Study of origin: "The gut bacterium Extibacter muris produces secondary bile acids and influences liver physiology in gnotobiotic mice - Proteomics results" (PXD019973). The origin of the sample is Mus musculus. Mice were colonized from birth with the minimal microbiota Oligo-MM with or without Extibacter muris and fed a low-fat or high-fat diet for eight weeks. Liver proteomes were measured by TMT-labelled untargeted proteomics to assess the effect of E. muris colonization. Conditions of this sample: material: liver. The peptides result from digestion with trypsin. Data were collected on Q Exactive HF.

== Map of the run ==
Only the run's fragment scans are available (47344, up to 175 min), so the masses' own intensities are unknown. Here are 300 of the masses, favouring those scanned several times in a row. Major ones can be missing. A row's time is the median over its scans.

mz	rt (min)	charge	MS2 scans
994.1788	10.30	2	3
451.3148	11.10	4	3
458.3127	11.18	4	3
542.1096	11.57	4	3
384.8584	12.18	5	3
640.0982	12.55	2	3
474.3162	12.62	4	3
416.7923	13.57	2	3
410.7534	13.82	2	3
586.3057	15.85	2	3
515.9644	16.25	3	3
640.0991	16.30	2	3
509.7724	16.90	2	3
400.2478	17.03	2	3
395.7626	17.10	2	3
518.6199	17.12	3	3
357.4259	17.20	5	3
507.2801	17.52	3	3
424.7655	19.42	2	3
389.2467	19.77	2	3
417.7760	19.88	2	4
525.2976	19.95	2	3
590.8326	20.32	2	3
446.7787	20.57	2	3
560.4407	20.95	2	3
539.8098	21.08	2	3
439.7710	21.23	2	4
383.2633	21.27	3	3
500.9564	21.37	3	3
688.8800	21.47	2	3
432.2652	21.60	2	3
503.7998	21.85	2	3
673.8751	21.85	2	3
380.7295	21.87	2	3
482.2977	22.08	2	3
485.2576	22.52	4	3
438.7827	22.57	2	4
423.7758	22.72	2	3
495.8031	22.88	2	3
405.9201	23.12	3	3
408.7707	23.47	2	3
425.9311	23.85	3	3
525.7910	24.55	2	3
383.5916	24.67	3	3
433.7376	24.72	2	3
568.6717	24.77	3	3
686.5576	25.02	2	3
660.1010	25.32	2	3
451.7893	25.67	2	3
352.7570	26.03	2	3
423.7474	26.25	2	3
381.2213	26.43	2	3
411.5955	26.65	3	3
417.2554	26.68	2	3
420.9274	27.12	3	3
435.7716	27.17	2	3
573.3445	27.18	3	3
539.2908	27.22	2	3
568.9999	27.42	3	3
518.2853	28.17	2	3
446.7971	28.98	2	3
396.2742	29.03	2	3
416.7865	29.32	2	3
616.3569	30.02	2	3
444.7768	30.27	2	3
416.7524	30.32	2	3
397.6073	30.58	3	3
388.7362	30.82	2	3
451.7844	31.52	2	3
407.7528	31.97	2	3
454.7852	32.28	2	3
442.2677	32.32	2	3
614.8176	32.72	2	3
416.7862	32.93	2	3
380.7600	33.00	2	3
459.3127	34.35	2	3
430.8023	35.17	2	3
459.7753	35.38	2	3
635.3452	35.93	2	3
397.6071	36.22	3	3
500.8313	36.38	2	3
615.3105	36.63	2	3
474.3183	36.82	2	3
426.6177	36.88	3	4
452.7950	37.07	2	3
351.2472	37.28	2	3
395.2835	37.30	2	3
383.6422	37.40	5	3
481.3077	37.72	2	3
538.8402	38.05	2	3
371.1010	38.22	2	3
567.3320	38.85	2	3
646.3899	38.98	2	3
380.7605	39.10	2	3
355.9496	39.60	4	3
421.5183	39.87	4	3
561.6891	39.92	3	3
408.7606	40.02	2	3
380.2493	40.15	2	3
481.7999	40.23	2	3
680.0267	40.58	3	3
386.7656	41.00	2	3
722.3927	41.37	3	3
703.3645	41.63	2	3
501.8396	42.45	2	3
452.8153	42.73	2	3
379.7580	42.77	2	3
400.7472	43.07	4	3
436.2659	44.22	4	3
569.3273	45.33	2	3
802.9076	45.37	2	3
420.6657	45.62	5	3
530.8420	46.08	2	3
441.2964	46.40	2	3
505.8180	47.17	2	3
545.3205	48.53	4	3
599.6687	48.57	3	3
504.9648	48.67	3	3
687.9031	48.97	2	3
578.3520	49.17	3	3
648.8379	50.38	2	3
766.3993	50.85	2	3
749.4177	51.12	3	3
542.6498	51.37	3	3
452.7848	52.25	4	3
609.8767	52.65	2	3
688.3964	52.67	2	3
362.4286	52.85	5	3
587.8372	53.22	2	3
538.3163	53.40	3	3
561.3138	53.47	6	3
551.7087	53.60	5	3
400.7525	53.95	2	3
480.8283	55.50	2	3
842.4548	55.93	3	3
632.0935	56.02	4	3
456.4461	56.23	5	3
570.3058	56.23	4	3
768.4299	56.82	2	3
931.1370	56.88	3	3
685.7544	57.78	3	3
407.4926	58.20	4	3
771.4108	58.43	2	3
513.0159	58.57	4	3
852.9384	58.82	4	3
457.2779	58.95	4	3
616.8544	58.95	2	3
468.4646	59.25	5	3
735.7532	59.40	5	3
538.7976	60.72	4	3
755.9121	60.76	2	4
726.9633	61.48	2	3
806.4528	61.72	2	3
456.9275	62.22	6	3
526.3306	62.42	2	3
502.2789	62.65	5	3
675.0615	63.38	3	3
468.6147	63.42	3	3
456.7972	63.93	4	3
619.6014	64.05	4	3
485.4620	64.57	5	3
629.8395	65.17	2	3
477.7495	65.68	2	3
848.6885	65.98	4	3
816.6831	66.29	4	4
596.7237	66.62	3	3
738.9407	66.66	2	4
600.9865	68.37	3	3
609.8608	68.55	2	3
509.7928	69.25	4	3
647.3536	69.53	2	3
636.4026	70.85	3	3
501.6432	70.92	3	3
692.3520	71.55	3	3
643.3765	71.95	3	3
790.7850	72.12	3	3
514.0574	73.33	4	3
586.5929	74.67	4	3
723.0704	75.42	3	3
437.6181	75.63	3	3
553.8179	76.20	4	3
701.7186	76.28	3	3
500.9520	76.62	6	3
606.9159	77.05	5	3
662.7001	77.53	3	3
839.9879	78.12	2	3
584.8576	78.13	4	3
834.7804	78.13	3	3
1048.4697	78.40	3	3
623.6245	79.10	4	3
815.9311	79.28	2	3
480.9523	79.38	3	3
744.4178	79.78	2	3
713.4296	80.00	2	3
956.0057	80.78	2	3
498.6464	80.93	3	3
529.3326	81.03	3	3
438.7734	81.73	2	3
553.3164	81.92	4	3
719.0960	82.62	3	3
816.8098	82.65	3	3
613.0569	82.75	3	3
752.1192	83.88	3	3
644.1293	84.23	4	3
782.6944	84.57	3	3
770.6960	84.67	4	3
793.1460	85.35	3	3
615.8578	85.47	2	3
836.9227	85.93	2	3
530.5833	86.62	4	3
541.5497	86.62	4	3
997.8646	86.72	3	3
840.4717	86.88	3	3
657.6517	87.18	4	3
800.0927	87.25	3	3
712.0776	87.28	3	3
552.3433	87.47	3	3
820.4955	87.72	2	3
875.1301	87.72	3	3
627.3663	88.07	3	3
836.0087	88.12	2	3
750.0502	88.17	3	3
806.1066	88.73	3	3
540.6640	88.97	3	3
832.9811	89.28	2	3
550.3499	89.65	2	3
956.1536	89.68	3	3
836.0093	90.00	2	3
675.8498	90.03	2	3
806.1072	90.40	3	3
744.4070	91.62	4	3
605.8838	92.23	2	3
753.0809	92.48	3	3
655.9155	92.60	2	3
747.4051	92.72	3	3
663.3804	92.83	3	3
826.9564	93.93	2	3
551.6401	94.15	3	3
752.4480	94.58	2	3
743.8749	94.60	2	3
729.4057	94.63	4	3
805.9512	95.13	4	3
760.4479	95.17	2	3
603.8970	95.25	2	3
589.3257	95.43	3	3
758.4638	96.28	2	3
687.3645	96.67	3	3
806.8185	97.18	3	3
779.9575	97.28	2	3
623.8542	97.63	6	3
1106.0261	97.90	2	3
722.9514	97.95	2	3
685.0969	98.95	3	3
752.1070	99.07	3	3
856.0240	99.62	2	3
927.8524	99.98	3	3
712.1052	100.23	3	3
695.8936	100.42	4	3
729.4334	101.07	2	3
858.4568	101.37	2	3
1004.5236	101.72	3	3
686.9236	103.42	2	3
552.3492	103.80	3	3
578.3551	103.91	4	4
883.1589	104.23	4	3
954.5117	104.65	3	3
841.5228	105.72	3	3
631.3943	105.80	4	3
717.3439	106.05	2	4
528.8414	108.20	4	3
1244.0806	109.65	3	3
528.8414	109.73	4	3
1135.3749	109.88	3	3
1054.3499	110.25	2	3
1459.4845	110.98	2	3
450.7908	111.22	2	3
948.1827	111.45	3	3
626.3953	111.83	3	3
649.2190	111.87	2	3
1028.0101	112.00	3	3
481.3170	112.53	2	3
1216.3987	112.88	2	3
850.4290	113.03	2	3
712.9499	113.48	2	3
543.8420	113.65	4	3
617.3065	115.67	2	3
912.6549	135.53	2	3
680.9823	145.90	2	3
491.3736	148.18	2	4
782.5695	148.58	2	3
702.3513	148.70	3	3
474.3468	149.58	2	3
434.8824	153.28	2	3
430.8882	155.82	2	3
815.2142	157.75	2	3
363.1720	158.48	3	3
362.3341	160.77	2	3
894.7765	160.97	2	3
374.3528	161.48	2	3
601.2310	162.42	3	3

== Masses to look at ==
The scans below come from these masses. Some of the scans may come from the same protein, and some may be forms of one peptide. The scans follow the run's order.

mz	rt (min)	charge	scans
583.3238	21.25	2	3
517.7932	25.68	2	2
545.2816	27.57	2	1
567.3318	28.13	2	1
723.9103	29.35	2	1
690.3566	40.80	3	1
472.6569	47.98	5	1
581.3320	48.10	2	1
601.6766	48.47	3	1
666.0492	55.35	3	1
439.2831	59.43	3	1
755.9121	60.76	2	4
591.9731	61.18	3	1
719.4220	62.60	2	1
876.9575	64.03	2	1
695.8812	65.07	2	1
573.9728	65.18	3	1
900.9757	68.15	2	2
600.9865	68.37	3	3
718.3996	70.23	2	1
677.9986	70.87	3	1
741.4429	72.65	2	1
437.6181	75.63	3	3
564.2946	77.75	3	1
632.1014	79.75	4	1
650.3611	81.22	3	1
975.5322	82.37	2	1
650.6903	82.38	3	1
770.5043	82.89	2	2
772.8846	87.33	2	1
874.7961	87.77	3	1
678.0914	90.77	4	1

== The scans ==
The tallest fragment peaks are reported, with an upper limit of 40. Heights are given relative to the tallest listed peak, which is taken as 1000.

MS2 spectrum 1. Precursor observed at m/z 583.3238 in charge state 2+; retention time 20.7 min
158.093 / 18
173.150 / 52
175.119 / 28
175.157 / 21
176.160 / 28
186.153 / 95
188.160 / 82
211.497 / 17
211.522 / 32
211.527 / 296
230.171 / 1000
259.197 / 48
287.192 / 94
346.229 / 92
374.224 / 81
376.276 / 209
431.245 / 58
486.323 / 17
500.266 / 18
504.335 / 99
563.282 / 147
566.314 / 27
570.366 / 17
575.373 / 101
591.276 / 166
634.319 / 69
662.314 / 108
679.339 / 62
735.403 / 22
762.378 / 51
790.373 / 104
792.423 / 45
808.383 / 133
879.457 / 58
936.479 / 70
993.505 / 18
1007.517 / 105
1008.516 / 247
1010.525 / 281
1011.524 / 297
Sequence: (tmt)-GSGC(cam)AQK(tmt)
ID confidence: 0.99
Runners-up: none in contention
Protein: Serine protease 1 (PRSS1, P00760, Bos taurus), a common contaminant
Explained peaks:
whole tag 230.171
a1 259.197
b1 287.192
a2 346.229
b2 374.224
y1 376.276
b3 431.245
y2-H2O 486.323
y2 504.335
a4 563.282
y3 575.373
b4 591.276
a5 634.319
b5 662.314
y4 735.403
a6 762.378
b6 790.373
y5 792.423
y6 879.457

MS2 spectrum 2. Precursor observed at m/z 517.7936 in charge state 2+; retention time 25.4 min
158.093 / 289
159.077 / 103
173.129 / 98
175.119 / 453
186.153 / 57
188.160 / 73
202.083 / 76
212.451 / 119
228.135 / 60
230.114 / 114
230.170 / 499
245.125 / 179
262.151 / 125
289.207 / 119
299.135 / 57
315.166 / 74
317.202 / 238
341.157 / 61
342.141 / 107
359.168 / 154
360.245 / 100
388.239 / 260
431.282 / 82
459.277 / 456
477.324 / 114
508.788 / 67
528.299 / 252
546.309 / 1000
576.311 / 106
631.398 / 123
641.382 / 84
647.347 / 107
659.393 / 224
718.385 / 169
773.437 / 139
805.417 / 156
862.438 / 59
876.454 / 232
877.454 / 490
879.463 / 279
Sequence: (tmt)-SAASLNSR
ID confidence: 0.99
Runners-up: none in contention
Protein: Serine protease 1 (PRSS1, P00760, Bos taurus), a common contaminant
Explained peaks:
y1-NH3 158.093
int(AS) 159.077
y1 175.119
int(NS) 202.083
int(LN) 228.135
int(AAS) 230.114
whole tag 230.170
y2-NH3 245.125
y2 262.151
a1 289.207
int(SLN) 315.166
b1 317.202
y3-NH3 359.168
a2 360.245
b2 388.239
a3 431.282
b3 459.277
p-H2O++ 508.788
b4-H2O 528.299
b4 546.309
y5 576.311
a5 631.398
b5-H2O 641.382
y6 647.347
b5 659.393
y7 718.385
b6 773.437

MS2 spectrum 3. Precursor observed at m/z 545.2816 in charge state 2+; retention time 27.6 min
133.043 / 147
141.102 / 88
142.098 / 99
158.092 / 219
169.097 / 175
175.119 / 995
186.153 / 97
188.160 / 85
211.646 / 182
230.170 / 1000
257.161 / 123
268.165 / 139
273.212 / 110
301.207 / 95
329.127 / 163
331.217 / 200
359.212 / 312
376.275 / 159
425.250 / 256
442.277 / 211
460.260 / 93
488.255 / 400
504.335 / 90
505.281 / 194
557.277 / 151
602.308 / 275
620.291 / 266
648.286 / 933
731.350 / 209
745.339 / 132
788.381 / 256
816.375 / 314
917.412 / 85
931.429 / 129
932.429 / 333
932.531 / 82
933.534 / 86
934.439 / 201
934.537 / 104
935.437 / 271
Sequence: (tmt)-EEC(cam)PAVR
ID confidence: 0.99
Runners-up: none in contention
Protein: Protein disulfide-isomerase (P4hb, P09103)
Explained peaks:
C(cam) immonium 133.043
int(PA-CO) 141.102
y1-NH3 158.092
int(PA) 169.097
y1 175.119
whole tag 230.170
y2-NH3 257.161
int(PAV) 268.165
int(C(cam)PA) 329.127
a1 331.217
b1 359.212
y4-NH3 425.250
y4 442.277
a2 460.260
b2 488.255
y5 602.308
a3 620.291
b3 648.286
y6 731.350
b4 745.339
a5 788.381
b5 816.375

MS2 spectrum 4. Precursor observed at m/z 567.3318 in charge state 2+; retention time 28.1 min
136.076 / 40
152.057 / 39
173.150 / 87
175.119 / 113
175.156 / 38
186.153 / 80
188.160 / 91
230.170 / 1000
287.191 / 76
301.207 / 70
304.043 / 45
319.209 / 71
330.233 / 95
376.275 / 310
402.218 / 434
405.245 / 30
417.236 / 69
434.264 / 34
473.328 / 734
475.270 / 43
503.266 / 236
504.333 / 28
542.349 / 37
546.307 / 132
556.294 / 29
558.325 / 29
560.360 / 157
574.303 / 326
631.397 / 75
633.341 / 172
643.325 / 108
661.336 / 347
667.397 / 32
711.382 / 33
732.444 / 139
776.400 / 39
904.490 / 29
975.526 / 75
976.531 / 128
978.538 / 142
Sequence: (tmt)-GDTASPK(tmt)
ID confidence: 0.99
Runners-up: none in contention
Protein: Protein disulfide-isomerase (P4hb, P09103)
Explained peaks:
whole tag 230.170
b1 287.191
y1 376.275
b2 402.218
y2 473.328
a3 475.270
b3 503.266
y3-H2O 542.349
a4 546.307
b4-H2O 556.294
p-H2O++ 558.325
y3 560.360
b4 574.303
y4 631.397
a5 633.341
b5-H2O 643.325
b5 661.336
y5 732.444

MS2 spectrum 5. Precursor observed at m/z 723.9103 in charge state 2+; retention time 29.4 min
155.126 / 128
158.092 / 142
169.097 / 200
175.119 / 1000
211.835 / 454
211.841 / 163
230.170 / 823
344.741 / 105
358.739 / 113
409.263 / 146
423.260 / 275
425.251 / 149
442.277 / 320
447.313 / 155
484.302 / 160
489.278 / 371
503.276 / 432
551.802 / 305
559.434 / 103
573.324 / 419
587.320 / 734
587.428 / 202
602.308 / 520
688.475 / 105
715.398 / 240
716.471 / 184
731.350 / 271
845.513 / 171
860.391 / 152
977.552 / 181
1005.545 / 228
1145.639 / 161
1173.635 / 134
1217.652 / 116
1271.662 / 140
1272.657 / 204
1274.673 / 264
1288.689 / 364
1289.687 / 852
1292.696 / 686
Against scan 3, this peptide measures about 357.26 Da heavier. The peaks in common include scan 3's y1, y4, y5 and y6. Shifted by that mass: scan 3's b1 to 716.471 (b2 here), b2 to 845.513 (b3 here), b3 to 1005.545 (b4 here), b5 to 1173.635 (b6 here).
Sequence: (tmt)-K(tmt)EEC(cam)PAVR
ID confidence: 0.99
Runners-up: none in contention
Protein: Protein disulfide-isomerase (P4hb, P09103)
Explained peaks:
y1-NH3 158.092
int(PA) 169.097
y1 175.119
whole tag 230.170
y4-NH3 425.251
y4 442.277
b4++ 503.276
b5++ 551.802
a1 559.434
b6++ 587.320
b1 587.428
y5 602.308
a2 688.475
p-NH3++ 715.398
b2 716.471
y6 731.350
b3 845.513
y7 860.391
a4 977.552
b4 1005.545
a6 1145.639
b6 1173.635

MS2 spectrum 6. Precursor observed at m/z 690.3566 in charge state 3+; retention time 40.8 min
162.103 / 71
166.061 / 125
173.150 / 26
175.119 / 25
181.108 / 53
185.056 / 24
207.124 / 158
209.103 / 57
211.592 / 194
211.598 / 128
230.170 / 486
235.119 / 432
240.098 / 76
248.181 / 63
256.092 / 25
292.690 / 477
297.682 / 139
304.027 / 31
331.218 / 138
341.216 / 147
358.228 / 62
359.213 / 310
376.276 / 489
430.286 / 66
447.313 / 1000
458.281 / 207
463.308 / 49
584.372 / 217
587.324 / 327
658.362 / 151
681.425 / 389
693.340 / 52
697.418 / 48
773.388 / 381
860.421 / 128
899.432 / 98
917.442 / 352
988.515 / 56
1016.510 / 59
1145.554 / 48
Sequence: (tmt)-EVEADSGVEQDPHAK(tmt)
ID confidence: 0.99
Runners-up: none in contention
Protein: Thioredoxin domain-containing protein 5 (Txndc5, Q91W90)
Explained peaks:
int(HA-CO) 181.108
int(PH-CO) 207.124
int(HA) 209.103
whole tag 230.170
int(PH) 235.119
y3++ 292.690
a1 331.218
y4++ 341.216
b1 359.213
y1 376.276
a2 430.286
y2 447.313
b2 458.281
y3 584.372
b3 587.324
b4 658.362
y4 681.425
b5 773.388
b6 860.421
b7-H2O 899.432
b7 917.442
a8 988.515
b8 1016.510
b9 1145.554

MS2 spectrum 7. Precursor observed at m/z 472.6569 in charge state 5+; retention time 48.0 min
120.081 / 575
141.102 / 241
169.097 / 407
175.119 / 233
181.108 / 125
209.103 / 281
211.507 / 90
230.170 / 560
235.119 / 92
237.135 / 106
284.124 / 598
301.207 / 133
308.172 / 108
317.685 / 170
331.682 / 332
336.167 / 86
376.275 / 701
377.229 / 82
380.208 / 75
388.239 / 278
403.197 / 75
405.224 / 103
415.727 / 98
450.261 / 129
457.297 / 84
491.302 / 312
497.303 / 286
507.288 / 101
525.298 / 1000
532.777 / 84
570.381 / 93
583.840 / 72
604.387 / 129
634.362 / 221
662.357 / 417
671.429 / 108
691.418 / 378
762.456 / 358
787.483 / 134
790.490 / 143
Sequence: (tmt)-ASHHPADFTPAVHASLDK(tmt)
ID confidence: 0.99
Runners-up: none in contention
Protein: Hemoglobin subunit alpha (Hba, P01942) (or a close relative)
Explained peaks:
F immonium 120.081
int(PA-CO) 141.102
int(PA) 169.097
int(HA-CO) 181.108
int(HA) 209.103
whole tag 230.170
int(HP) 235.119
int(VH) 237.135
int(PAD) 284.124
b1 301.207
int(AVH) 308.172
b4++ 331.682
y1 376.275
b5++ 380.208
b2 388.239
int(PAVH) 405.224
b6++ 415.727
y6++ 450.261
y2 491.302
a3 497.303
b3-H2O 507.288
b3 525.298
y9++ 583.840
y3 604.387
y10++ 634.362
b4 662.357
y4 691.418
y5 762.456

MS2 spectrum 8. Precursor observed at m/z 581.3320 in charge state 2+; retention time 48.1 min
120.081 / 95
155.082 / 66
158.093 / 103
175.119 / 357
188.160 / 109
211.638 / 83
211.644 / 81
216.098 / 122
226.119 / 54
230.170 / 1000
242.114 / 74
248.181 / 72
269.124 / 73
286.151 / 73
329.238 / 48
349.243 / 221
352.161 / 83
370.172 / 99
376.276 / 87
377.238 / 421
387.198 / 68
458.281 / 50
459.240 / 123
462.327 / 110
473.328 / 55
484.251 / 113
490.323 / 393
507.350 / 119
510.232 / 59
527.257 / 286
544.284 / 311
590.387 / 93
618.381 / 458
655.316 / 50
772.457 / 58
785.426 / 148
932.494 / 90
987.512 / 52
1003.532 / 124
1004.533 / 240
Sequence: (tmt)-FLQPGSQR
ID confidence: 0.99
Runners-up: none in contention
Protein: Glutathione S-transferase A3 (Gsta3, P30115) (or a close relative)
Explained peaks:
F immonium 120.081
int(PG) 155.082
y1-NH3 158.093
y1 175.119
int(SQ) 216.098
int(QP) 226.119
whole tag 230.170
int(PGS) 242.114
y2-NH3 286.151
a1 349.243
int(QPGS) 370.172
b1 377.238
a2 462.327
b2 490.323
y5-NH3 527.257
y5 544.284
a3 590.387
b3 618.381
y6-NH3 655.316
b5 772.457
y7 785.426

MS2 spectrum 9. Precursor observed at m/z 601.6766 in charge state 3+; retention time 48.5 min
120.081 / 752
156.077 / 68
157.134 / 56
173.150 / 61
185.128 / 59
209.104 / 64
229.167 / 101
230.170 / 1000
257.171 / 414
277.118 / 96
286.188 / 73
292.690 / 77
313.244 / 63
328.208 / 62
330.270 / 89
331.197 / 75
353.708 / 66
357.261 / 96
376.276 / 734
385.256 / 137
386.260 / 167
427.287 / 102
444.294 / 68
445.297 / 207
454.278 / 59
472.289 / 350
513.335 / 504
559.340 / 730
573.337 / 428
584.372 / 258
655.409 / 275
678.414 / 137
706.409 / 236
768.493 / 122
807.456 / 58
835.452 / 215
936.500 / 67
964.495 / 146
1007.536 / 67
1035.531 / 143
Sequence: K(tmt)SNFEEALAAHK(tmt)
ID confidence: 0.98
Runners-up: none in contention
Protein: Protein disulfide-isomerase (P4hb, P09103)
Explained peaks:
F immonium 120.081
int(AL-CO) 157.134
int(AL) 185.128
int(AH) 209.104
whole tag 230.170
y2++ 257.171
int(FE) 277.118
y3++ 292.690
y4++ 328.208
a1 330.270
b4++ 353.708
y1 376.276
b2-H2O 427.287
b2 445.297
y2 513.335
b3 559.340
y3 584.372
y4 655.409
a4 678.414
b4 706.409
y5 768.493
a5 807.456
b5 835.452
a6 936.500
b6 964.495
a7 1007.536
b7 1035.531

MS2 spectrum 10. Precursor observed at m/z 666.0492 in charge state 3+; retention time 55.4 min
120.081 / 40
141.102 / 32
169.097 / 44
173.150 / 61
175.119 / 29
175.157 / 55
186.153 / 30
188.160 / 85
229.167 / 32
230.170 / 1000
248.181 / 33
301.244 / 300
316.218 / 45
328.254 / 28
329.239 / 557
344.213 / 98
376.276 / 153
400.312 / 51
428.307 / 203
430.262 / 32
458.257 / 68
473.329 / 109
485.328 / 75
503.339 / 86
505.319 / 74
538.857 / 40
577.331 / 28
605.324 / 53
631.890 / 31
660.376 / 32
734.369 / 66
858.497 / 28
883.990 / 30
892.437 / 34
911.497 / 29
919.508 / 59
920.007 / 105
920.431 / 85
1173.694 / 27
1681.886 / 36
Sequence: (tmt)-NNFEGEITK(tmt)EK(tmt)
ID confidence: 0.99
Runners-up: none in contention
Protein: Protein disulfide-isomerase (P4hb, P09103)
Explained peaks:
F immonium 120.081
whole tag 230.170
a1 316.218
b1 344.213
y1 376.276
a2 430.262
b2 458.257
y2 505.319
y5++ 538.857
a3 577.331
b3 605.324
y7++ 631.890
p-NH3+++ 660.376
b4 734.369
a6 892.437
b6 920.431

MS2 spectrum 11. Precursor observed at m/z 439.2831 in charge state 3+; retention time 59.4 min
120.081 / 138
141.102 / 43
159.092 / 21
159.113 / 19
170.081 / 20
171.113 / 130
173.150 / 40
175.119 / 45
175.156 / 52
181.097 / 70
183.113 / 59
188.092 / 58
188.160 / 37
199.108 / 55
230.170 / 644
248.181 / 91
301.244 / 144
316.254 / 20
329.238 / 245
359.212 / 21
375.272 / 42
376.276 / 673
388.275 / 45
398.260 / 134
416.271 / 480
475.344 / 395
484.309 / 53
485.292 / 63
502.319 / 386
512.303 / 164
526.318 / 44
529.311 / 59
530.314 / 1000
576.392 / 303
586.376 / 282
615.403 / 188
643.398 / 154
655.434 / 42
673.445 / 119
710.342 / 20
Sequence: (tmt)-VSNLPTVK(tmt)
ID confidence: 0.99
Runners-up: none in contention
Protein: Glutathione S-transferase A3 (Gsta3, P30115)
Explained peaks:
int(PT-CO) 171.113
int(PT-H2O) 181.097
int(PT) 199.108
whole tag 230.170
a1 301.244
b1 329.238
y1 376.276
a2 388.275
b2-H2O 398.260
b2 416.271
y2 475.344
a3 502.319
b3-H2O 512.303
b3 530.314
y3 576.392
a4 615.403
b4 643.398
y4-H2O 655.434
y4 673.445

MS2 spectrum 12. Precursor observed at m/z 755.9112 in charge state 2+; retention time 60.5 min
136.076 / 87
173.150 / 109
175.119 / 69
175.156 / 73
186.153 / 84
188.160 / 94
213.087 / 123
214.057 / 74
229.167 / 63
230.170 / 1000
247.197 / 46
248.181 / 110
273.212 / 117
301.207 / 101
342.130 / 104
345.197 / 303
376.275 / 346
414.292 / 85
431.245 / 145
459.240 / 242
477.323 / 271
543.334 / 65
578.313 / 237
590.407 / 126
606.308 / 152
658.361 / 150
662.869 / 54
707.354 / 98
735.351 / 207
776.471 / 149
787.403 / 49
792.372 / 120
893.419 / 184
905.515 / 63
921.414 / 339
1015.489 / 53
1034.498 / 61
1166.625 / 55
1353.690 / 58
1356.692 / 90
Sequence: (tmt)-N(deam)NFEGEITK(tmt)
ID confidence: 0.99
Runners-up: none in contention
Protein: Protein disulfide-isomerase (P4hb, P09103)
Explained peaks:
whole tag 230.170
b1 345.197
y1 376.275
a2 431.245
b2 459.240
y2 477.323
a3 578.313
y3 590.407
b3 606.308
a4 707.354
b4 735.351
y5 776.471
b5 792.372
a6 893.419
y6 905.515
b6 921.414
b7 1034.498
y8 1166.625

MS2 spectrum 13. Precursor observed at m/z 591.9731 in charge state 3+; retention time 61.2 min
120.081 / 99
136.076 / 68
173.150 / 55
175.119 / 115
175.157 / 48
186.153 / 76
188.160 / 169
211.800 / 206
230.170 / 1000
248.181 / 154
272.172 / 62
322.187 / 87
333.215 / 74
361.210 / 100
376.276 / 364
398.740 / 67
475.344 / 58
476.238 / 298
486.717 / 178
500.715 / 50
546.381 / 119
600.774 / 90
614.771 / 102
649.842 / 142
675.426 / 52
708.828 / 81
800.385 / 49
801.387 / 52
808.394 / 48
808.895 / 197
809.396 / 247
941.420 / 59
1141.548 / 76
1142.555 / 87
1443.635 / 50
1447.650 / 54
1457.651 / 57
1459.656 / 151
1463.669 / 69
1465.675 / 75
Sequence: (tmt)-MDSTANEVEAVK(tmt) plus a sodium ion in place of a proton (+21.982 Da), site not determined
ID confidence: 0.90
Runners-up: none in contention
Protein: Protein disulfide-isomerase (P4hb, P09103)
Explained peaks:
whole tag 230.170
a1 333.215
b1 361.210
y1 376.276
y2 475.344
b2 476.238
y3 546.381
y10++ 649.842
y4 675.426

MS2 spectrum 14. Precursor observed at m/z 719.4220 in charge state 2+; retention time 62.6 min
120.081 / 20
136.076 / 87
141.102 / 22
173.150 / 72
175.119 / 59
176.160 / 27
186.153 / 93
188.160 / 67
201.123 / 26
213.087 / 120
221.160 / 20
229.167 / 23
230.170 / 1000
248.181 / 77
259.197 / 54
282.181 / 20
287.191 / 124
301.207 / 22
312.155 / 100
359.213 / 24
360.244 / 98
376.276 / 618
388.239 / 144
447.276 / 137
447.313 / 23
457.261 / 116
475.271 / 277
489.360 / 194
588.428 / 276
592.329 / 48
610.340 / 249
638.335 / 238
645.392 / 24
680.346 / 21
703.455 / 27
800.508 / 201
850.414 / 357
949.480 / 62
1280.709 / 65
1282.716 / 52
Sequence: (tmt)-GTSYPDVLK(tmt)
ID confidence: 0.99
Runners-up: none in contention
Protein: Serine protease 1 (PRSS1, P00760, Bos taurus), a common contaminant
Explained peaks:
Y immonium 136.076
int(PD) 213.087
whole tag 230.170
a1 259.197
b1 287.191
int(PDV) 312.155
a2 360.244
y1 376.276
b2 388.239
a3 447.276
b3-H2O 457.261
b3 475.271
y2 489.360
y3 588.428
a4 610.340
b4 638.335
y4 703.455
y5 800.508
b6 850.414
b7 949.480

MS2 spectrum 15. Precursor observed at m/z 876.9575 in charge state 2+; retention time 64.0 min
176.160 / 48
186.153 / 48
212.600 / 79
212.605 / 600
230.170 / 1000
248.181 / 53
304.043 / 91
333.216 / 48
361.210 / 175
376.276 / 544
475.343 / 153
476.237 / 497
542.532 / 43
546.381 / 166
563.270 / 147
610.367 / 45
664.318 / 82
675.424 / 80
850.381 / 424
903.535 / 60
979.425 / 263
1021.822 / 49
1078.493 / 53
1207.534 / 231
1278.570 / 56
Compared with scan 13, the neutral mass is about 21.00 Da lighter. The peaks in common include that scan's b1, b2, y1, y2, y3 and y4.
Sequence: (tmt)-MDSTAN(deam)EVEAVK(tmt)
ID confidence: 0.99
Runners-up: none in contention
Protein: Protein disulfide-isomerase (P4hb, P09103)
Explained peaks:
whole tag 230.170
a1 333.216
b1 361.210
y1 376.276
y2 475.343
b2 476.237
y3 546.381
b3 563.270
b4 664.318
y4 675.424
b6 850.381
y6 903.535
b7 979.425
b8 1078.493
b9 1207.534
b10 1278.570

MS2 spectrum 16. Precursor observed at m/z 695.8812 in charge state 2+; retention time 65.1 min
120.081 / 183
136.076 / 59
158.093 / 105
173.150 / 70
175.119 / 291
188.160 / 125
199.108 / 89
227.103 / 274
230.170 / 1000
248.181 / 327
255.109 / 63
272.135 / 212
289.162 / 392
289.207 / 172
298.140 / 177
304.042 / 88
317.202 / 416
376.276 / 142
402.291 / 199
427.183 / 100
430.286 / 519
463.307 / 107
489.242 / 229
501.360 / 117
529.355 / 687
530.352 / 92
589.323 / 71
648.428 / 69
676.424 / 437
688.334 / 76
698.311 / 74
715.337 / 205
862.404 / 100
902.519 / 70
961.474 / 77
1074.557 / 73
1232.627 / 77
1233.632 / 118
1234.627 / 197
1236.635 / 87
Sequence: (tmt)-SLVFPEAENR
ID confidence: 0.99
Runners-up: none in contention
Protein: Ornithine transcarbamylase, mitochondrial (Otc, P11725)
Explained peaks:
F immonium 120.081
y1-NH3 158.093
y1 175.119
int(PE-CO) 199.108
int(PE) 227.103
whole tag 230.170
y2-NH3 272.135
y2 289.162
a1 289.207
int(PEA) 298.140
b1 317.202
a2 402.291
int(PEAE) 427.183
b2 430.286
y4 489.242
a3 501.360
b3 529.355
a4 648.428
b4 676.424
y6-NH3 698.311
y6 715.337
y7 862.404
b6 902.519
y8 961.474
y9 1074.557

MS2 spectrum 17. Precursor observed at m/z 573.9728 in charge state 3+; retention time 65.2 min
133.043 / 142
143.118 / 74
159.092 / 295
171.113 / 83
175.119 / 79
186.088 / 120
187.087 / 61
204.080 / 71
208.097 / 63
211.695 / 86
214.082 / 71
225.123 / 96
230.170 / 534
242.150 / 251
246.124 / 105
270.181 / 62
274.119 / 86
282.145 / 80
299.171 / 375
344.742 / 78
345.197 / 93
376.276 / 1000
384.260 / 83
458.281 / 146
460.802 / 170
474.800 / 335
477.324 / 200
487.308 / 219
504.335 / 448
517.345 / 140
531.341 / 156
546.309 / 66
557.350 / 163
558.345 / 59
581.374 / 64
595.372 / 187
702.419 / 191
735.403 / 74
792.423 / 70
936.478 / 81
Against scan 1, this peptide measures about 554.26 Da heavier. Recurring here: that scan's y1, y2, y4 and y5.
Sequence: LQGIVSWGSGC(cam)AQK(tmt)
ID confidence: 0.99
Runners-up: none in contention
Protein: Serine protease 1 (PRSS1, P00760, Bos taurus), a common contaminant
Explained peaks:
C(cam) immonium 133.043
int(GI-CO) 143.118
W immonium 159.092
int(GI) 171.113
int(QG) 186.088
b2-NH3 225.123
whole tag 230.170
b2 242.150
int(SW-CO) 246.124
int(GIV) 270.181
int(SW) 274.119
b3-NH3 282.145
b3 299.171
y1 376.276
y2-NH3 487.308
y2 504.335
y3-NH3 558.345
y4 735.403
y5 792.423
y7 936.478

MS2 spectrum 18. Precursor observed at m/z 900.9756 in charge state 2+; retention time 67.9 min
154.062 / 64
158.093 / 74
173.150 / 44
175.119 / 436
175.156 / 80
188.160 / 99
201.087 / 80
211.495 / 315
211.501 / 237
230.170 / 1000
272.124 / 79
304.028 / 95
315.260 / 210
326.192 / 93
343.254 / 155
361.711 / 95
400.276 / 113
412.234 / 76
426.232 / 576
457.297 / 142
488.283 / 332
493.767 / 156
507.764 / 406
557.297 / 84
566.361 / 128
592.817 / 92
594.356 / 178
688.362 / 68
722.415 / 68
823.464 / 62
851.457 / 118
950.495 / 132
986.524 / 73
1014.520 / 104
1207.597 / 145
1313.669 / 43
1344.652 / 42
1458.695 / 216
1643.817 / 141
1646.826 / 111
Sequence: (tmt)-IGGHGAEYVAEALER
ID confidence: 0.99
Runners-up: none in contention
Protein: a variant or close relative of Hemoglobin subunit alpha (Hba, P01942)
Explained peaks:
y1-NH3 158.093
y1 175.119
int(AE) 201.087
whole tag 230.170
int(AEA) 272.124
a1 315.260
b1 343.254
b2 400.276
b7++ 426.232
b3 457.297
y4 488.283
b8++ 507.764
b9++ 557.297
a4 566.361
b10++ 592.817
b4 594.356
y6 688.362
b6 722.415
a7 823.464
b7 851.457
y8 950.495
a8 986.524
b8 1014.520
y11 1207.597
b11 1313.669
y12 1344.652
y14 1458.695

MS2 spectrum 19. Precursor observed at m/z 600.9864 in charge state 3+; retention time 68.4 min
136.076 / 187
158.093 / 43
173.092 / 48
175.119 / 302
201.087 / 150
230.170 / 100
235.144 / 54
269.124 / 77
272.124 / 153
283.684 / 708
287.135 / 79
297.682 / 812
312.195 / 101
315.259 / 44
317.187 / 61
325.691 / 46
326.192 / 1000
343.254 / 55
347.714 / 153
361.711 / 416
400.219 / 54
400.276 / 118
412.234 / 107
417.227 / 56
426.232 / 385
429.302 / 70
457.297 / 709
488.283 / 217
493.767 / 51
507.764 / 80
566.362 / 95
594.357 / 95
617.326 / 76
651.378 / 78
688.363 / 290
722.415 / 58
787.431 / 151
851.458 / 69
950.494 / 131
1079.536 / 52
The same neutral mass as scan 18, at another charge and at about the same time. The peaks in common include that scan's b6, b7, b7++, b8++, y1, y4, y6 and y8.
Sequence: (tmt)-IGGHGAEYVAEALER
ID confidence: 0.99
Runners-up: none in contention
Protein: a variant or close relative of Hemoglobin subunit alpha (Hba, P01942)
Explained peaks:
Y immonium 136.076
y1-NH3 158.093
int(AE-CO) 173.092
y1 175.119
int(AE) 201.087
whole tag 230.170
int(AEA) 272.124
y2-NH3 287.135
b4++ 297.682
a1 315.259
b5-H2O++ 317.187
b5++ 326.192
b1 343.254
b6++ 361.711
y3-NH3 400.219
b2 400.276
b7-H2O++ 417.227
b7++ 426.232
a3 429.302
b3 457.297
y4 488.283
b8++ 507.764
a4 566.362
b4 594.357
y5 617.326
b5 651.378
y6 688.363
b6 722.415
y7 787.431
b7 851.458
y8 950.494
y9 1079.536

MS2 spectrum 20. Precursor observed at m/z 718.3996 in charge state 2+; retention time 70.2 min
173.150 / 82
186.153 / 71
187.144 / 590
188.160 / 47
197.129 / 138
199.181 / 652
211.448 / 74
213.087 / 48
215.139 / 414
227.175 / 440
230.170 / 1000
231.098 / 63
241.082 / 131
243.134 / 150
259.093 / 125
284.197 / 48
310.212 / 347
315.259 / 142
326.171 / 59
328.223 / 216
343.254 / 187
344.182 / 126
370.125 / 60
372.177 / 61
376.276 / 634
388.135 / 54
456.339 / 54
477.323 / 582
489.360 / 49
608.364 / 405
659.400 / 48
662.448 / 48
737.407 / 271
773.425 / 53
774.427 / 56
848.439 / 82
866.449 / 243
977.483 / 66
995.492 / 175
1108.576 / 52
Sequence: LITLEEEMTK(tmt)
ID confidence: 0.99
Runners-up: none in contention
Protein: Protein disulfide-isomerase (P4hb, P09103)
Explained peaks:
int(IT-CO) 187.144
int(IT-H2O) 197.129
a2 199.181
int(IT) 215.139
b2 227.175
whole tag 230.170
int(EE-CO) 231.098
int(EE-H2O) 241.082
int(LE) 243.134
int(EE) 259.093
b3-H2O 310.212
int(TLE-H2O) 326.171
b3 328.223
int(TLE) 344.182
int(EEE-H2O) 370.125
int(LEE) 372.177
y1 376.276
int(EEE) 388.135
y2 477.323
y3 608.364
y4 737.407
y5-H2O 848.439
y5 866.449
y6-H2O 977.483
y6 995.492
y7 1108.576

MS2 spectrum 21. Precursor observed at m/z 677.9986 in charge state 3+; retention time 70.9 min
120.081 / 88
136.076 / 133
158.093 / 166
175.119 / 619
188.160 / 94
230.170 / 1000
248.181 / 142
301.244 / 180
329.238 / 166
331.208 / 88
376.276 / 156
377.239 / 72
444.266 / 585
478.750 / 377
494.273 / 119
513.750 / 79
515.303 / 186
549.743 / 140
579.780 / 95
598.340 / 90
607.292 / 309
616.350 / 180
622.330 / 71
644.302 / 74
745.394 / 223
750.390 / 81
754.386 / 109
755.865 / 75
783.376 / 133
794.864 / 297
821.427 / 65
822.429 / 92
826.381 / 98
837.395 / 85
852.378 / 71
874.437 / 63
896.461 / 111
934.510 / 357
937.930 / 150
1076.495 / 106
Sequence: none found

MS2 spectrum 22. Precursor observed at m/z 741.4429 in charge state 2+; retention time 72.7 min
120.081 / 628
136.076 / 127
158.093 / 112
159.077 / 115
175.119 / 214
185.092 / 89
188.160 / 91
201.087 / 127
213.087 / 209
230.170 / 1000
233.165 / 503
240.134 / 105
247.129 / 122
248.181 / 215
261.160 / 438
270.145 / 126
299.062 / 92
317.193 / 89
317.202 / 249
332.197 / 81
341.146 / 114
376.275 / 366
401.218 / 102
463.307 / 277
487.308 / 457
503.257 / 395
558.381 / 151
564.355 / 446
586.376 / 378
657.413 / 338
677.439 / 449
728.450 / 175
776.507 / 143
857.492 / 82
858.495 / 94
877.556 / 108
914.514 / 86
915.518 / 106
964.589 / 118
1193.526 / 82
Sequence: FLASVSTVLTSK(tmt)
ID confidence: 0.50
Runners-up: FIASVSTVLTSK(tmt) - 0.50
Protein: Hemoglobin subunit alpha (Hba, P01942) (or a close relative)
Explained peaks for the leading candidate:
F immonium 120.081
whole tag 230.170
a2 233.165
b2 261.160
b3 332.197
y1 376.275
b4-H2O 401.218
y2 463.307
y3 564.355
y4 677.439
y5 776.507
y6 877.556
y7 964.589

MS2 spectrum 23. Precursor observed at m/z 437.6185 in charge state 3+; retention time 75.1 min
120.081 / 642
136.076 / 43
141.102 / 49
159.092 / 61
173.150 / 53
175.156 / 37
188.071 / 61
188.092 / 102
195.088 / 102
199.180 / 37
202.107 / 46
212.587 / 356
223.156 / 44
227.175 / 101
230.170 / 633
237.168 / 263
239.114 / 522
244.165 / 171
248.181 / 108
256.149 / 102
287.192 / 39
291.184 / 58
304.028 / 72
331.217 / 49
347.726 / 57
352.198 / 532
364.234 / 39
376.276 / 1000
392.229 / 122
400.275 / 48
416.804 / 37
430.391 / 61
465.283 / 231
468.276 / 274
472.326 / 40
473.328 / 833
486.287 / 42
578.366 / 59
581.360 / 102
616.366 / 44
Sequence: THILLFLPK(tmt)
ID confidence: 0.99
Runners-up: none in contention
Protein: Protein disulfide-isomerase (P4hb, P09103)
Explained peaks:
F immonium 120.081
int(IL-CO) 199.180
int(IL) 227.175
whole tag 230.170
y2++ 237.168
b2 239.114
b3 352.198
int(HIL) 364.234
y1 376.276
b4 465.283
y2 473.328
b5 578.366

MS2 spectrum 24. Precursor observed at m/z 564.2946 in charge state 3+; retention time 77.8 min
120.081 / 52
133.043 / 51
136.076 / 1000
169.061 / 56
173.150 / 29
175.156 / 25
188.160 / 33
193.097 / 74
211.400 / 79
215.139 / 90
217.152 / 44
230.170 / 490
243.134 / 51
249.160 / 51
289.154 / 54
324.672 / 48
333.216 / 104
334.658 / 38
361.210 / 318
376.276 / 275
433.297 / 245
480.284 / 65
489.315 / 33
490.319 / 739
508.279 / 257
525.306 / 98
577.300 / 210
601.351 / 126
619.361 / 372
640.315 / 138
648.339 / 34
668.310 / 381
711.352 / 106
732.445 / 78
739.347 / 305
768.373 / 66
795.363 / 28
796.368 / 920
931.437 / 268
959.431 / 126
Sequence: (tmt)-MFC(cam)AGYLEGGK(tmt)
ID confidence: 0.99
Runners-up: none in contention
Protein: Serine protease 1 (PRSS1, P00760, Bos taurus), a common contaminant
Explained peaks:
F immonium 120.081
C(cam) immonium 133.043
Y immonium 136.076
int(LE-CO) 215.139
y2++ 217.152
whole tag 230.170
int(LE) 243.134
a1 333.216
b1 361.210
y1 376.276
y2 433.297
a2 480.284
y3 490.319
b2 508.279
y4-H2O 601.351
y4 619.361
a3 640.315
b3 668.310
a4 711.352
y5 732.445
b4 739.347
a5 768.373
b5 796.368
a6 931.437
b6 959.431

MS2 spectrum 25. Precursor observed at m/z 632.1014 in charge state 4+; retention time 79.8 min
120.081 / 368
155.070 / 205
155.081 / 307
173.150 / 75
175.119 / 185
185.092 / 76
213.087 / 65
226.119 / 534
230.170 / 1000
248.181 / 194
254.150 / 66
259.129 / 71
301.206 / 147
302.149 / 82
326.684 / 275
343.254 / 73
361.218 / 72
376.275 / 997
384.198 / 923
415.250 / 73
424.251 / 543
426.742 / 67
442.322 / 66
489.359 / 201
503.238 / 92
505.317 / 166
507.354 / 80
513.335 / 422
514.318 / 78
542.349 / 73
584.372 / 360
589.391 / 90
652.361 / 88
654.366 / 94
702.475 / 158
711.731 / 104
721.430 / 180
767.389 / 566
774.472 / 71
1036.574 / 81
Sequence: (tmt)-GHLDDLPGALSALSDLHAHK(tmt)
ID confidence: 0.90
Runners-up: none in contention
Protein: Hemoglobin subunit alpha (Hba, P01942) (or a close relative)
Explained peaks:
int(PG) 155.081
int(PGA) 226.119
whole tag 230.170
b4++ 326.684
y4++ 361.218
y1 376.275
b5++ 384.198
b2 424.251
y2 513.335
y3 584.372
b4 652.361
y10++ 654.366
y4 721.430
b5 767.389
y7 1036.574

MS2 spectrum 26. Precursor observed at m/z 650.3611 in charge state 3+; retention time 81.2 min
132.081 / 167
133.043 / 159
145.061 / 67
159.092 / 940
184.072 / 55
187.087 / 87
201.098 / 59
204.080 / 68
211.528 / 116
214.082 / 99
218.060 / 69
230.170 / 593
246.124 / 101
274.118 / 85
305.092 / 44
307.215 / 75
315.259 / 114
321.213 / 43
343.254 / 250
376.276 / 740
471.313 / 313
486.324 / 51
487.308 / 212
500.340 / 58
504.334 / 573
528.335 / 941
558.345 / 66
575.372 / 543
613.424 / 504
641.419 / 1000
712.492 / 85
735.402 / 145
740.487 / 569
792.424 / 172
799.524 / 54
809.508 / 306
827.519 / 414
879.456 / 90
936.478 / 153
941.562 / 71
Compared with scan 17, this peptide measures about 229.16 Da heavier. Recurring here: that scan's y1, y2, y4, y5 and y7. Shifted by that mass: that scan's b2 to 471.313, b3 to 528.335.
Sequence: (tmt)-LQGIVSWGSGC(cam)AQK(tmt)
ID confidence: 0.99
Runners-up: none in contention
Protein: Serine protease 1 (PRSS1, P00760, Bos taurus), a common contaminant
Explained peaks:
C(cam) immonium 133.043
int(GS) 145.061
W immonium 159.092
int(GC(cam)) 218.060
whole tag 230.170
int(SW-CO) 246.124
int(SW) 274.118
int(SGC(cam)) 305.092
a1 315.259
b1 343.254
y1 376.276
b2 471.313
y2-H2O 486.324
y2-NH3 487.308
a3 500.340
y2 504.334
b3 528.335
y3-NH3 558.345
y3 575.372
a4 613.424
b4 641.419
a5 712.492
y4 735.402
b5 740.487
y5 792.424
a6 799.524
b6-H2O 809.508
b6 827.519
y6 879.456
y7 936.478

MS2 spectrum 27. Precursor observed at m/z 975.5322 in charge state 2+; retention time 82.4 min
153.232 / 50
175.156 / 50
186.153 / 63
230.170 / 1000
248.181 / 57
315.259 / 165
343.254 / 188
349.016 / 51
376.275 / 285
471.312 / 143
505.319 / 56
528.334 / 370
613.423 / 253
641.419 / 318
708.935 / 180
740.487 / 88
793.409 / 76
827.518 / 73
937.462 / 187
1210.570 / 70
Compared with scan 26, this peptide measures about 0.99 Da heavier. The peaks in common include scan 26's b1, b2, b3, b4, b5, b6 and y1. Shifted by that mass: scan 26's y2 to 505.319, y5 to 793.409, y7 to 937.462.
Sequence: (tmt)-LQGIVSWGSGC(cam)AQ(deam)K(tmt)
ID confidence: 0.99
Runners-up: none in contention
Protein: Serine protease 1 (PRSS1, P00760, Bos taurus), a common contaminant
Explained peaks:
whole tag 230.170
a1 315.259
b1 343.254
y1 376.275
b2 471.312
y2 505.319
b3 528.334
a4 613.423
b4 641.419
b5 740.487
y5 793.409
b6 827.518
y7 937.462
y9 1210.570

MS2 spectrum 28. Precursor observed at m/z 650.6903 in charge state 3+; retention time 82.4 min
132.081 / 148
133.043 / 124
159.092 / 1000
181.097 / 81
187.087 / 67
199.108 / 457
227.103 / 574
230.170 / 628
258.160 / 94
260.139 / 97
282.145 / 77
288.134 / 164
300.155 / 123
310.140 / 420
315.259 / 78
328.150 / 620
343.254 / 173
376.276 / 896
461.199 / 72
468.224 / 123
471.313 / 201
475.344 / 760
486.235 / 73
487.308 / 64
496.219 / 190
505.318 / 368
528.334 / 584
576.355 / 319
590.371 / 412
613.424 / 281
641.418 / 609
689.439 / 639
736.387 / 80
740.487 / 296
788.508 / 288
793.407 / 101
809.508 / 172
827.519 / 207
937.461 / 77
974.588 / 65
The same neutral mass as scan 27, in a different charge state and at about the same time. Shared peaks include scan 27's b3, b4, b5, b6, y1, y2, y5 and y7.
Sequence: (tmt)-LQGIVSWGSGC(cam)AQ(deam)K(tmt)
ID confidence: 0.99
Runners-up: none in contention
Protein: Serine protease 1 (PRSS1, P00760, Bos taurus), a common contaminant
Explained peaks:
C(cam) immonium 133.043
W immonium 159.092
whole tag 230.170
a1 315.259
b1 343.254
y1 376.276
b2 471.313
y2-H2O 487.308
y2 505.318
b3 528.334
y3 576.355
a4 613.424
b4 641.418
y4 736.387
b5 740.487
y5 793.407
b6-H2O 809.508
b6 827.519
y7 937.461

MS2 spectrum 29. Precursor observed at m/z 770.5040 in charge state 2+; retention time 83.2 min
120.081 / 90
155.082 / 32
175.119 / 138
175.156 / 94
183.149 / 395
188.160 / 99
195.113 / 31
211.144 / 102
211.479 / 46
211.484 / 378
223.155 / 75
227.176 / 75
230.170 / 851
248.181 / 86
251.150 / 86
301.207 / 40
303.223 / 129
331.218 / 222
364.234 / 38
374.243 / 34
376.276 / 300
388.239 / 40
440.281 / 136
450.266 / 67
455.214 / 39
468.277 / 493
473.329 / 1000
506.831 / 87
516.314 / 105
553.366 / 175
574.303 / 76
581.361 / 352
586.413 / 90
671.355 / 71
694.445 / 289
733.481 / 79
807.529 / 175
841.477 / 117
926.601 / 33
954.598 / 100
Against scan 23, the neutral mass is about 229.16 Da heavier. Recurring here: that scan's y1 and y2. Moved by the same mass: scan 23's b2 to 468.277, b3 to 581.361, b4 to 694.445, b5 to 807.529.
Sequence: (tmt)-THILLFLPK(tmt)
ID confidence: 0.99
Runners-up: none in contention
Protein: Protein disulfide-isomerase (P4hb, P09103)
Explained peaks:
F immonium 120.081
int(LP-CO) 183.149
int(LP) 211.144
int(HI-CO) 223.155
int(IL) 227.176
whole tag 230.170
int(HI) 251.150
a1 303.223
b1 331.218
int(HIL) 364.234
int(LLF) 374.243
y1 376.276
a2 440.281
b2-H2O 450.266
b2 468.277
y2 473.329
a3 553.366
b3 581.361
y3 586.413
b4 694.445
y4 733.481
b5 807.529
a6 926.601
b6 954.598

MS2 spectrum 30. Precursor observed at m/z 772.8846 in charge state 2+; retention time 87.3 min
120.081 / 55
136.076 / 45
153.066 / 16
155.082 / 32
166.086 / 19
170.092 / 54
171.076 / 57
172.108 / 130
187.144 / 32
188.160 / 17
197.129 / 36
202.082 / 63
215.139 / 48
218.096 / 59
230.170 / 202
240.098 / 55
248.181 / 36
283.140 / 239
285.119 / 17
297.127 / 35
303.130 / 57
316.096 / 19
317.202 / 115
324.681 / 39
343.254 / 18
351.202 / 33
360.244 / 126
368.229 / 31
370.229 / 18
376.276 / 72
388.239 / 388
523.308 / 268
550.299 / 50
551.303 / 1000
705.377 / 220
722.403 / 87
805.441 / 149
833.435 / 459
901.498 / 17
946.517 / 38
Sequence: (tmt)-SAYPGQITSNMF
ID confidence: 0.99
Runners-up: none in contention
Protein: Serine protease 1 (PRSS1, P00760, Bos taurus), a common contaminant
Explained peaks:
F immonium 120.081
Y immonium 136.076
int(PG) 155.082
y1 166.086
int(IT-CO) 187.144
int(IT-H2O) 197.129
int(SN) 202.082
int(IT) 215.139
whole tag 230.170
int(PGQ) 283.140
int(TSN-H2O) 285.119
y2 297.127
int(TSN) 303.130
b1 317.202
a2 360.244
b2-H2O 370.229
b2 388.239
a3 523.308
b3 551.303
b5 705.377
a6 805.441
b6 833.435
b7 946.517

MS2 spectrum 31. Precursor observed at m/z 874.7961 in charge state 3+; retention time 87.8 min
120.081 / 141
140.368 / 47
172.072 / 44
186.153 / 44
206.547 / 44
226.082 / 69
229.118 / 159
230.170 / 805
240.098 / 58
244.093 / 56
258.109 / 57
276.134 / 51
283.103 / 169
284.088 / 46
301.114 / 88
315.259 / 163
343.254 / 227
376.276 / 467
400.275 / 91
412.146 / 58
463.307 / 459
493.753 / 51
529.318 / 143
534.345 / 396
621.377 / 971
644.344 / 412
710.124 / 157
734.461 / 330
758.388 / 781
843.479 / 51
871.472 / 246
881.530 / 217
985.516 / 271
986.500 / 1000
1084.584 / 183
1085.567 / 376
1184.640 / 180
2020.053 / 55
Sequence: (tmt)-LGEDNIN(deam)VVEGNEQFISASK(tmt)
ID confidence: 0.99
Runners-up: none in contention
Protein: Serine protease 1 (PRSS1, P00760, Bos taurus), a common contaminant
Explained peaks:
F immonium 120.081
int(GN) 172.072
int(NE-H2O) 226.082
int(IN(deam)) 229.118
whole tag 230.170
int(EQ-H2O) 240.098
int(NE) 244.093
int(EQ) 258.109
int(QF) 276.134
int(EGN-H2O) 283.103
int(EGN) 301.114
a1 315.259
b1 343.254
y1 376.276
b2 400.275
y2 463.307
b3 529.318
y3 534.345
y4 621.377
b4 644.344
y5 734.461
b5 758.388
a6 843.479
b6 871.472
y6 881.530
b7 986.500
b8 1085.567
b9 1184.640

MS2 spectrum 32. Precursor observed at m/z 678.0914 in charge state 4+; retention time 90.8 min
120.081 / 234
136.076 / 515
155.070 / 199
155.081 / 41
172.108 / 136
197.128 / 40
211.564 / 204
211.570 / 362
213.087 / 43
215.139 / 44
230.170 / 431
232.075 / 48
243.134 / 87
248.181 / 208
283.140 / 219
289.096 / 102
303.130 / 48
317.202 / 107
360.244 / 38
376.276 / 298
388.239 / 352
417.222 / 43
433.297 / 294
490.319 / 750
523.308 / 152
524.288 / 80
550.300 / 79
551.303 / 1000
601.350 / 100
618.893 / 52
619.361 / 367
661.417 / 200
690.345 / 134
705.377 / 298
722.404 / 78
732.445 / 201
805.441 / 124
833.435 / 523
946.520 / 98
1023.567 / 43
Compared with scan 24, this peptide measures about 1018.47 Da heavier. The peaks in common include that scan's y1, y2, y3, y4 and y5.
Sequence: (tmt)-SAYPGQITSNMFC(cam)AGYLEGGK(tmt)
ID confidence: 0.99
Runners-up: none in contention
Protein: Serine protease 1 (PRSS1, P00760, Bos taurus), a common contaminant
Explained peaks:
F immonium 120.081
Y immonium 136.076
int(PG) 155.081
int(IT-H2O) 197.128
int(IT) 215.139
whole tag 230.170
int(C(cam)A) 232.075
int(LE) 243.134
int(PGQ) 283.140
int(C(cam)AG) 289.096
int(TSN) 303.130
b1 317.202
a2 360.244
y1 376.276
b2 388.239
y2 433.297
y3 490.319
a3 523.308
b3 551.303
y4-H2O 601.350
y4 619.361
b5 705.377
y5 732.445
a6 805.441
b6 833.435
b7 946.520
y8 1023.567

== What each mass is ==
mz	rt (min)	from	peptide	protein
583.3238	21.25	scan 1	(tmt)-GSGC(cam)AQK(tmt)	PRSS1 of Bos taurus, a contaminant
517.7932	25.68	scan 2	(tmt)-SAASLNSR	PRSS1 of Bos taurus, a contaminant
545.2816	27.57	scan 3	(tmt)-EEC(cam)PAVR	P4hb
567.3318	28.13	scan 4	(tmt)-GDTASPK(tmt)	P4hb
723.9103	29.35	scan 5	(tmt)-K(tmt)EEC(cam)PAVR	P4hb
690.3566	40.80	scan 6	(tmt)-EVEADSGVEQDPHAK(tmt)	Txndc5
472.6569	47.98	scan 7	(tmt)-ASHHPADFTPAVHASLDK(tmt)	Hba (or a close relative)
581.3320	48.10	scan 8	(tmt)-FLQPGSQR	Gsta3 (or a close relative)
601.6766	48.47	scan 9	K(tmt)SNFEEALAAHK(tmt)	P4hb
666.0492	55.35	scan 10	(tmt)-NNFEGEITK(tmt)EK(tmt)	P4hb
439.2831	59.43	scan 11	(tmt)-VSNLPTVK(tmt)	Gsta3
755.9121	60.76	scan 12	(tmt)-N(deam)NFEGEITK(tmt)	P4hb
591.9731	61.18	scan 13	(tmt)-MDSTANEVEAVK(tmt) + a sodium ion in place of a proton (+21.982 Da) (site open)	P4hb
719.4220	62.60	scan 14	(tmt)-GTSYPDVLK(tmt)	PRSS1 of Bos taurus, a contaminant
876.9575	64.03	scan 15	(tmt)-MDSTAN(deam)EVEAVK(tmt)	P4hb
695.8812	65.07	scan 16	(tmt)-SLVFPEAENR	Otc
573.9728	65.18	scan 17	LQGIVSWGSGC(cam)AQK(tmt)	PRSS1 of Bos taurus, a contaminant
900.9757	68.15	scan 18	(tmt)-IGGHGAEYVAEALER	a variant or close relative of Hba
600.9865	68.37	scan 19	(tmt)-IGGHGAEYVAEALER	a variant or close relative of Hba
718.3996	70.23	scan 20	LITLEEEMTK(tmt)	P4hb
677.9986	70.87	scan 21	unknown	-
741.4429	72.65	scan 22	FLASVSTVLTSK(tmt) (I or L uncertain)	Hba (or a close relative)
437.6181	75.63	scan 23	THILLFLPK(tmt)	P4hb
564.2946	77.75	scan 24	(tmt)-MFC(cam)AGYLEGGK(tmt)	PRSS1 of Bos taurus, a contaminant
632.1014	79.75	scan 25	(tmt)-GHLDDLPGALSALSDLHAHK(tmt)	Hba (or a close relative)
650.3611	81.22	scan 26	(tmt)-LQGIVSWGSGC(cam)AQK(tmt)	PRSS1 of Bos taurus, a contaminant
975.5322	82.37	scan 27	(tmt)-LQGIVSWGSGC(cam)AQ(deam)K(tmt)	PRSS1 of Bos taurus, a contaminant
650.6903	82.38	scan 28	(tmt)-LQGIVSWGSGC(cam)AQ(deam)K(tmt)	PRSS1 of Bos taurus, a contaminant
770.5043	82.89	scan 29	(tmt)-THILLFLPK(tmt)	P4hb
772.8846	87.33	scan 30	(tmt)-SAYPGQITSNMF	PRSS1 of Bos taurus, a contaminant
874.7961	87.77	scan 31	(tmt)-LGEDNIN(deam)VVEGNEQFISASK(tmt)	PRSS1 of Bos taurus, a contaminant
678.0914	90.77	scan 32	(tmt)-SAYPGQITSNMFC(cam)AGYLEGGK(tmt)	PRSS1 of Bos taurus, a contaminant

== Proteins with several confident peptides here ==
- Scans 1, 2, 14, 17, 24, 26, 27, 28, 30, 31 and 32: 8 peptides of Serine protease 1 (PRSS1, P00760, Bos taurus), a common contaminant. These scans cover residues 73-92, 115-122, 151-159, 173-193 and 210-223 of its 246 residues.
- Scans 3, 4, 5, 9, 10, 12, 13, 15, 20, 23 and 29: 9 peptides of Protein disulfide-isomerase (P4hb, P09103). These scans cover residues 33-44, 110-116, 216-226, 257-265, 311-328 and 427-438 of its 509 residues.
- Scans 7, 18, 19, 22 and 25: 4 peptides of Hemoglobin subunit alpha (Hba, P01942) or of its close relatives.
- Scans 8 and 11: 2 peptides of Glutathione S-transferase A3 (Gsta3, P30115). These scans cover residues 188-195 and 197-204 of its 221 residues. 1 of the peptides could also come from a close relative.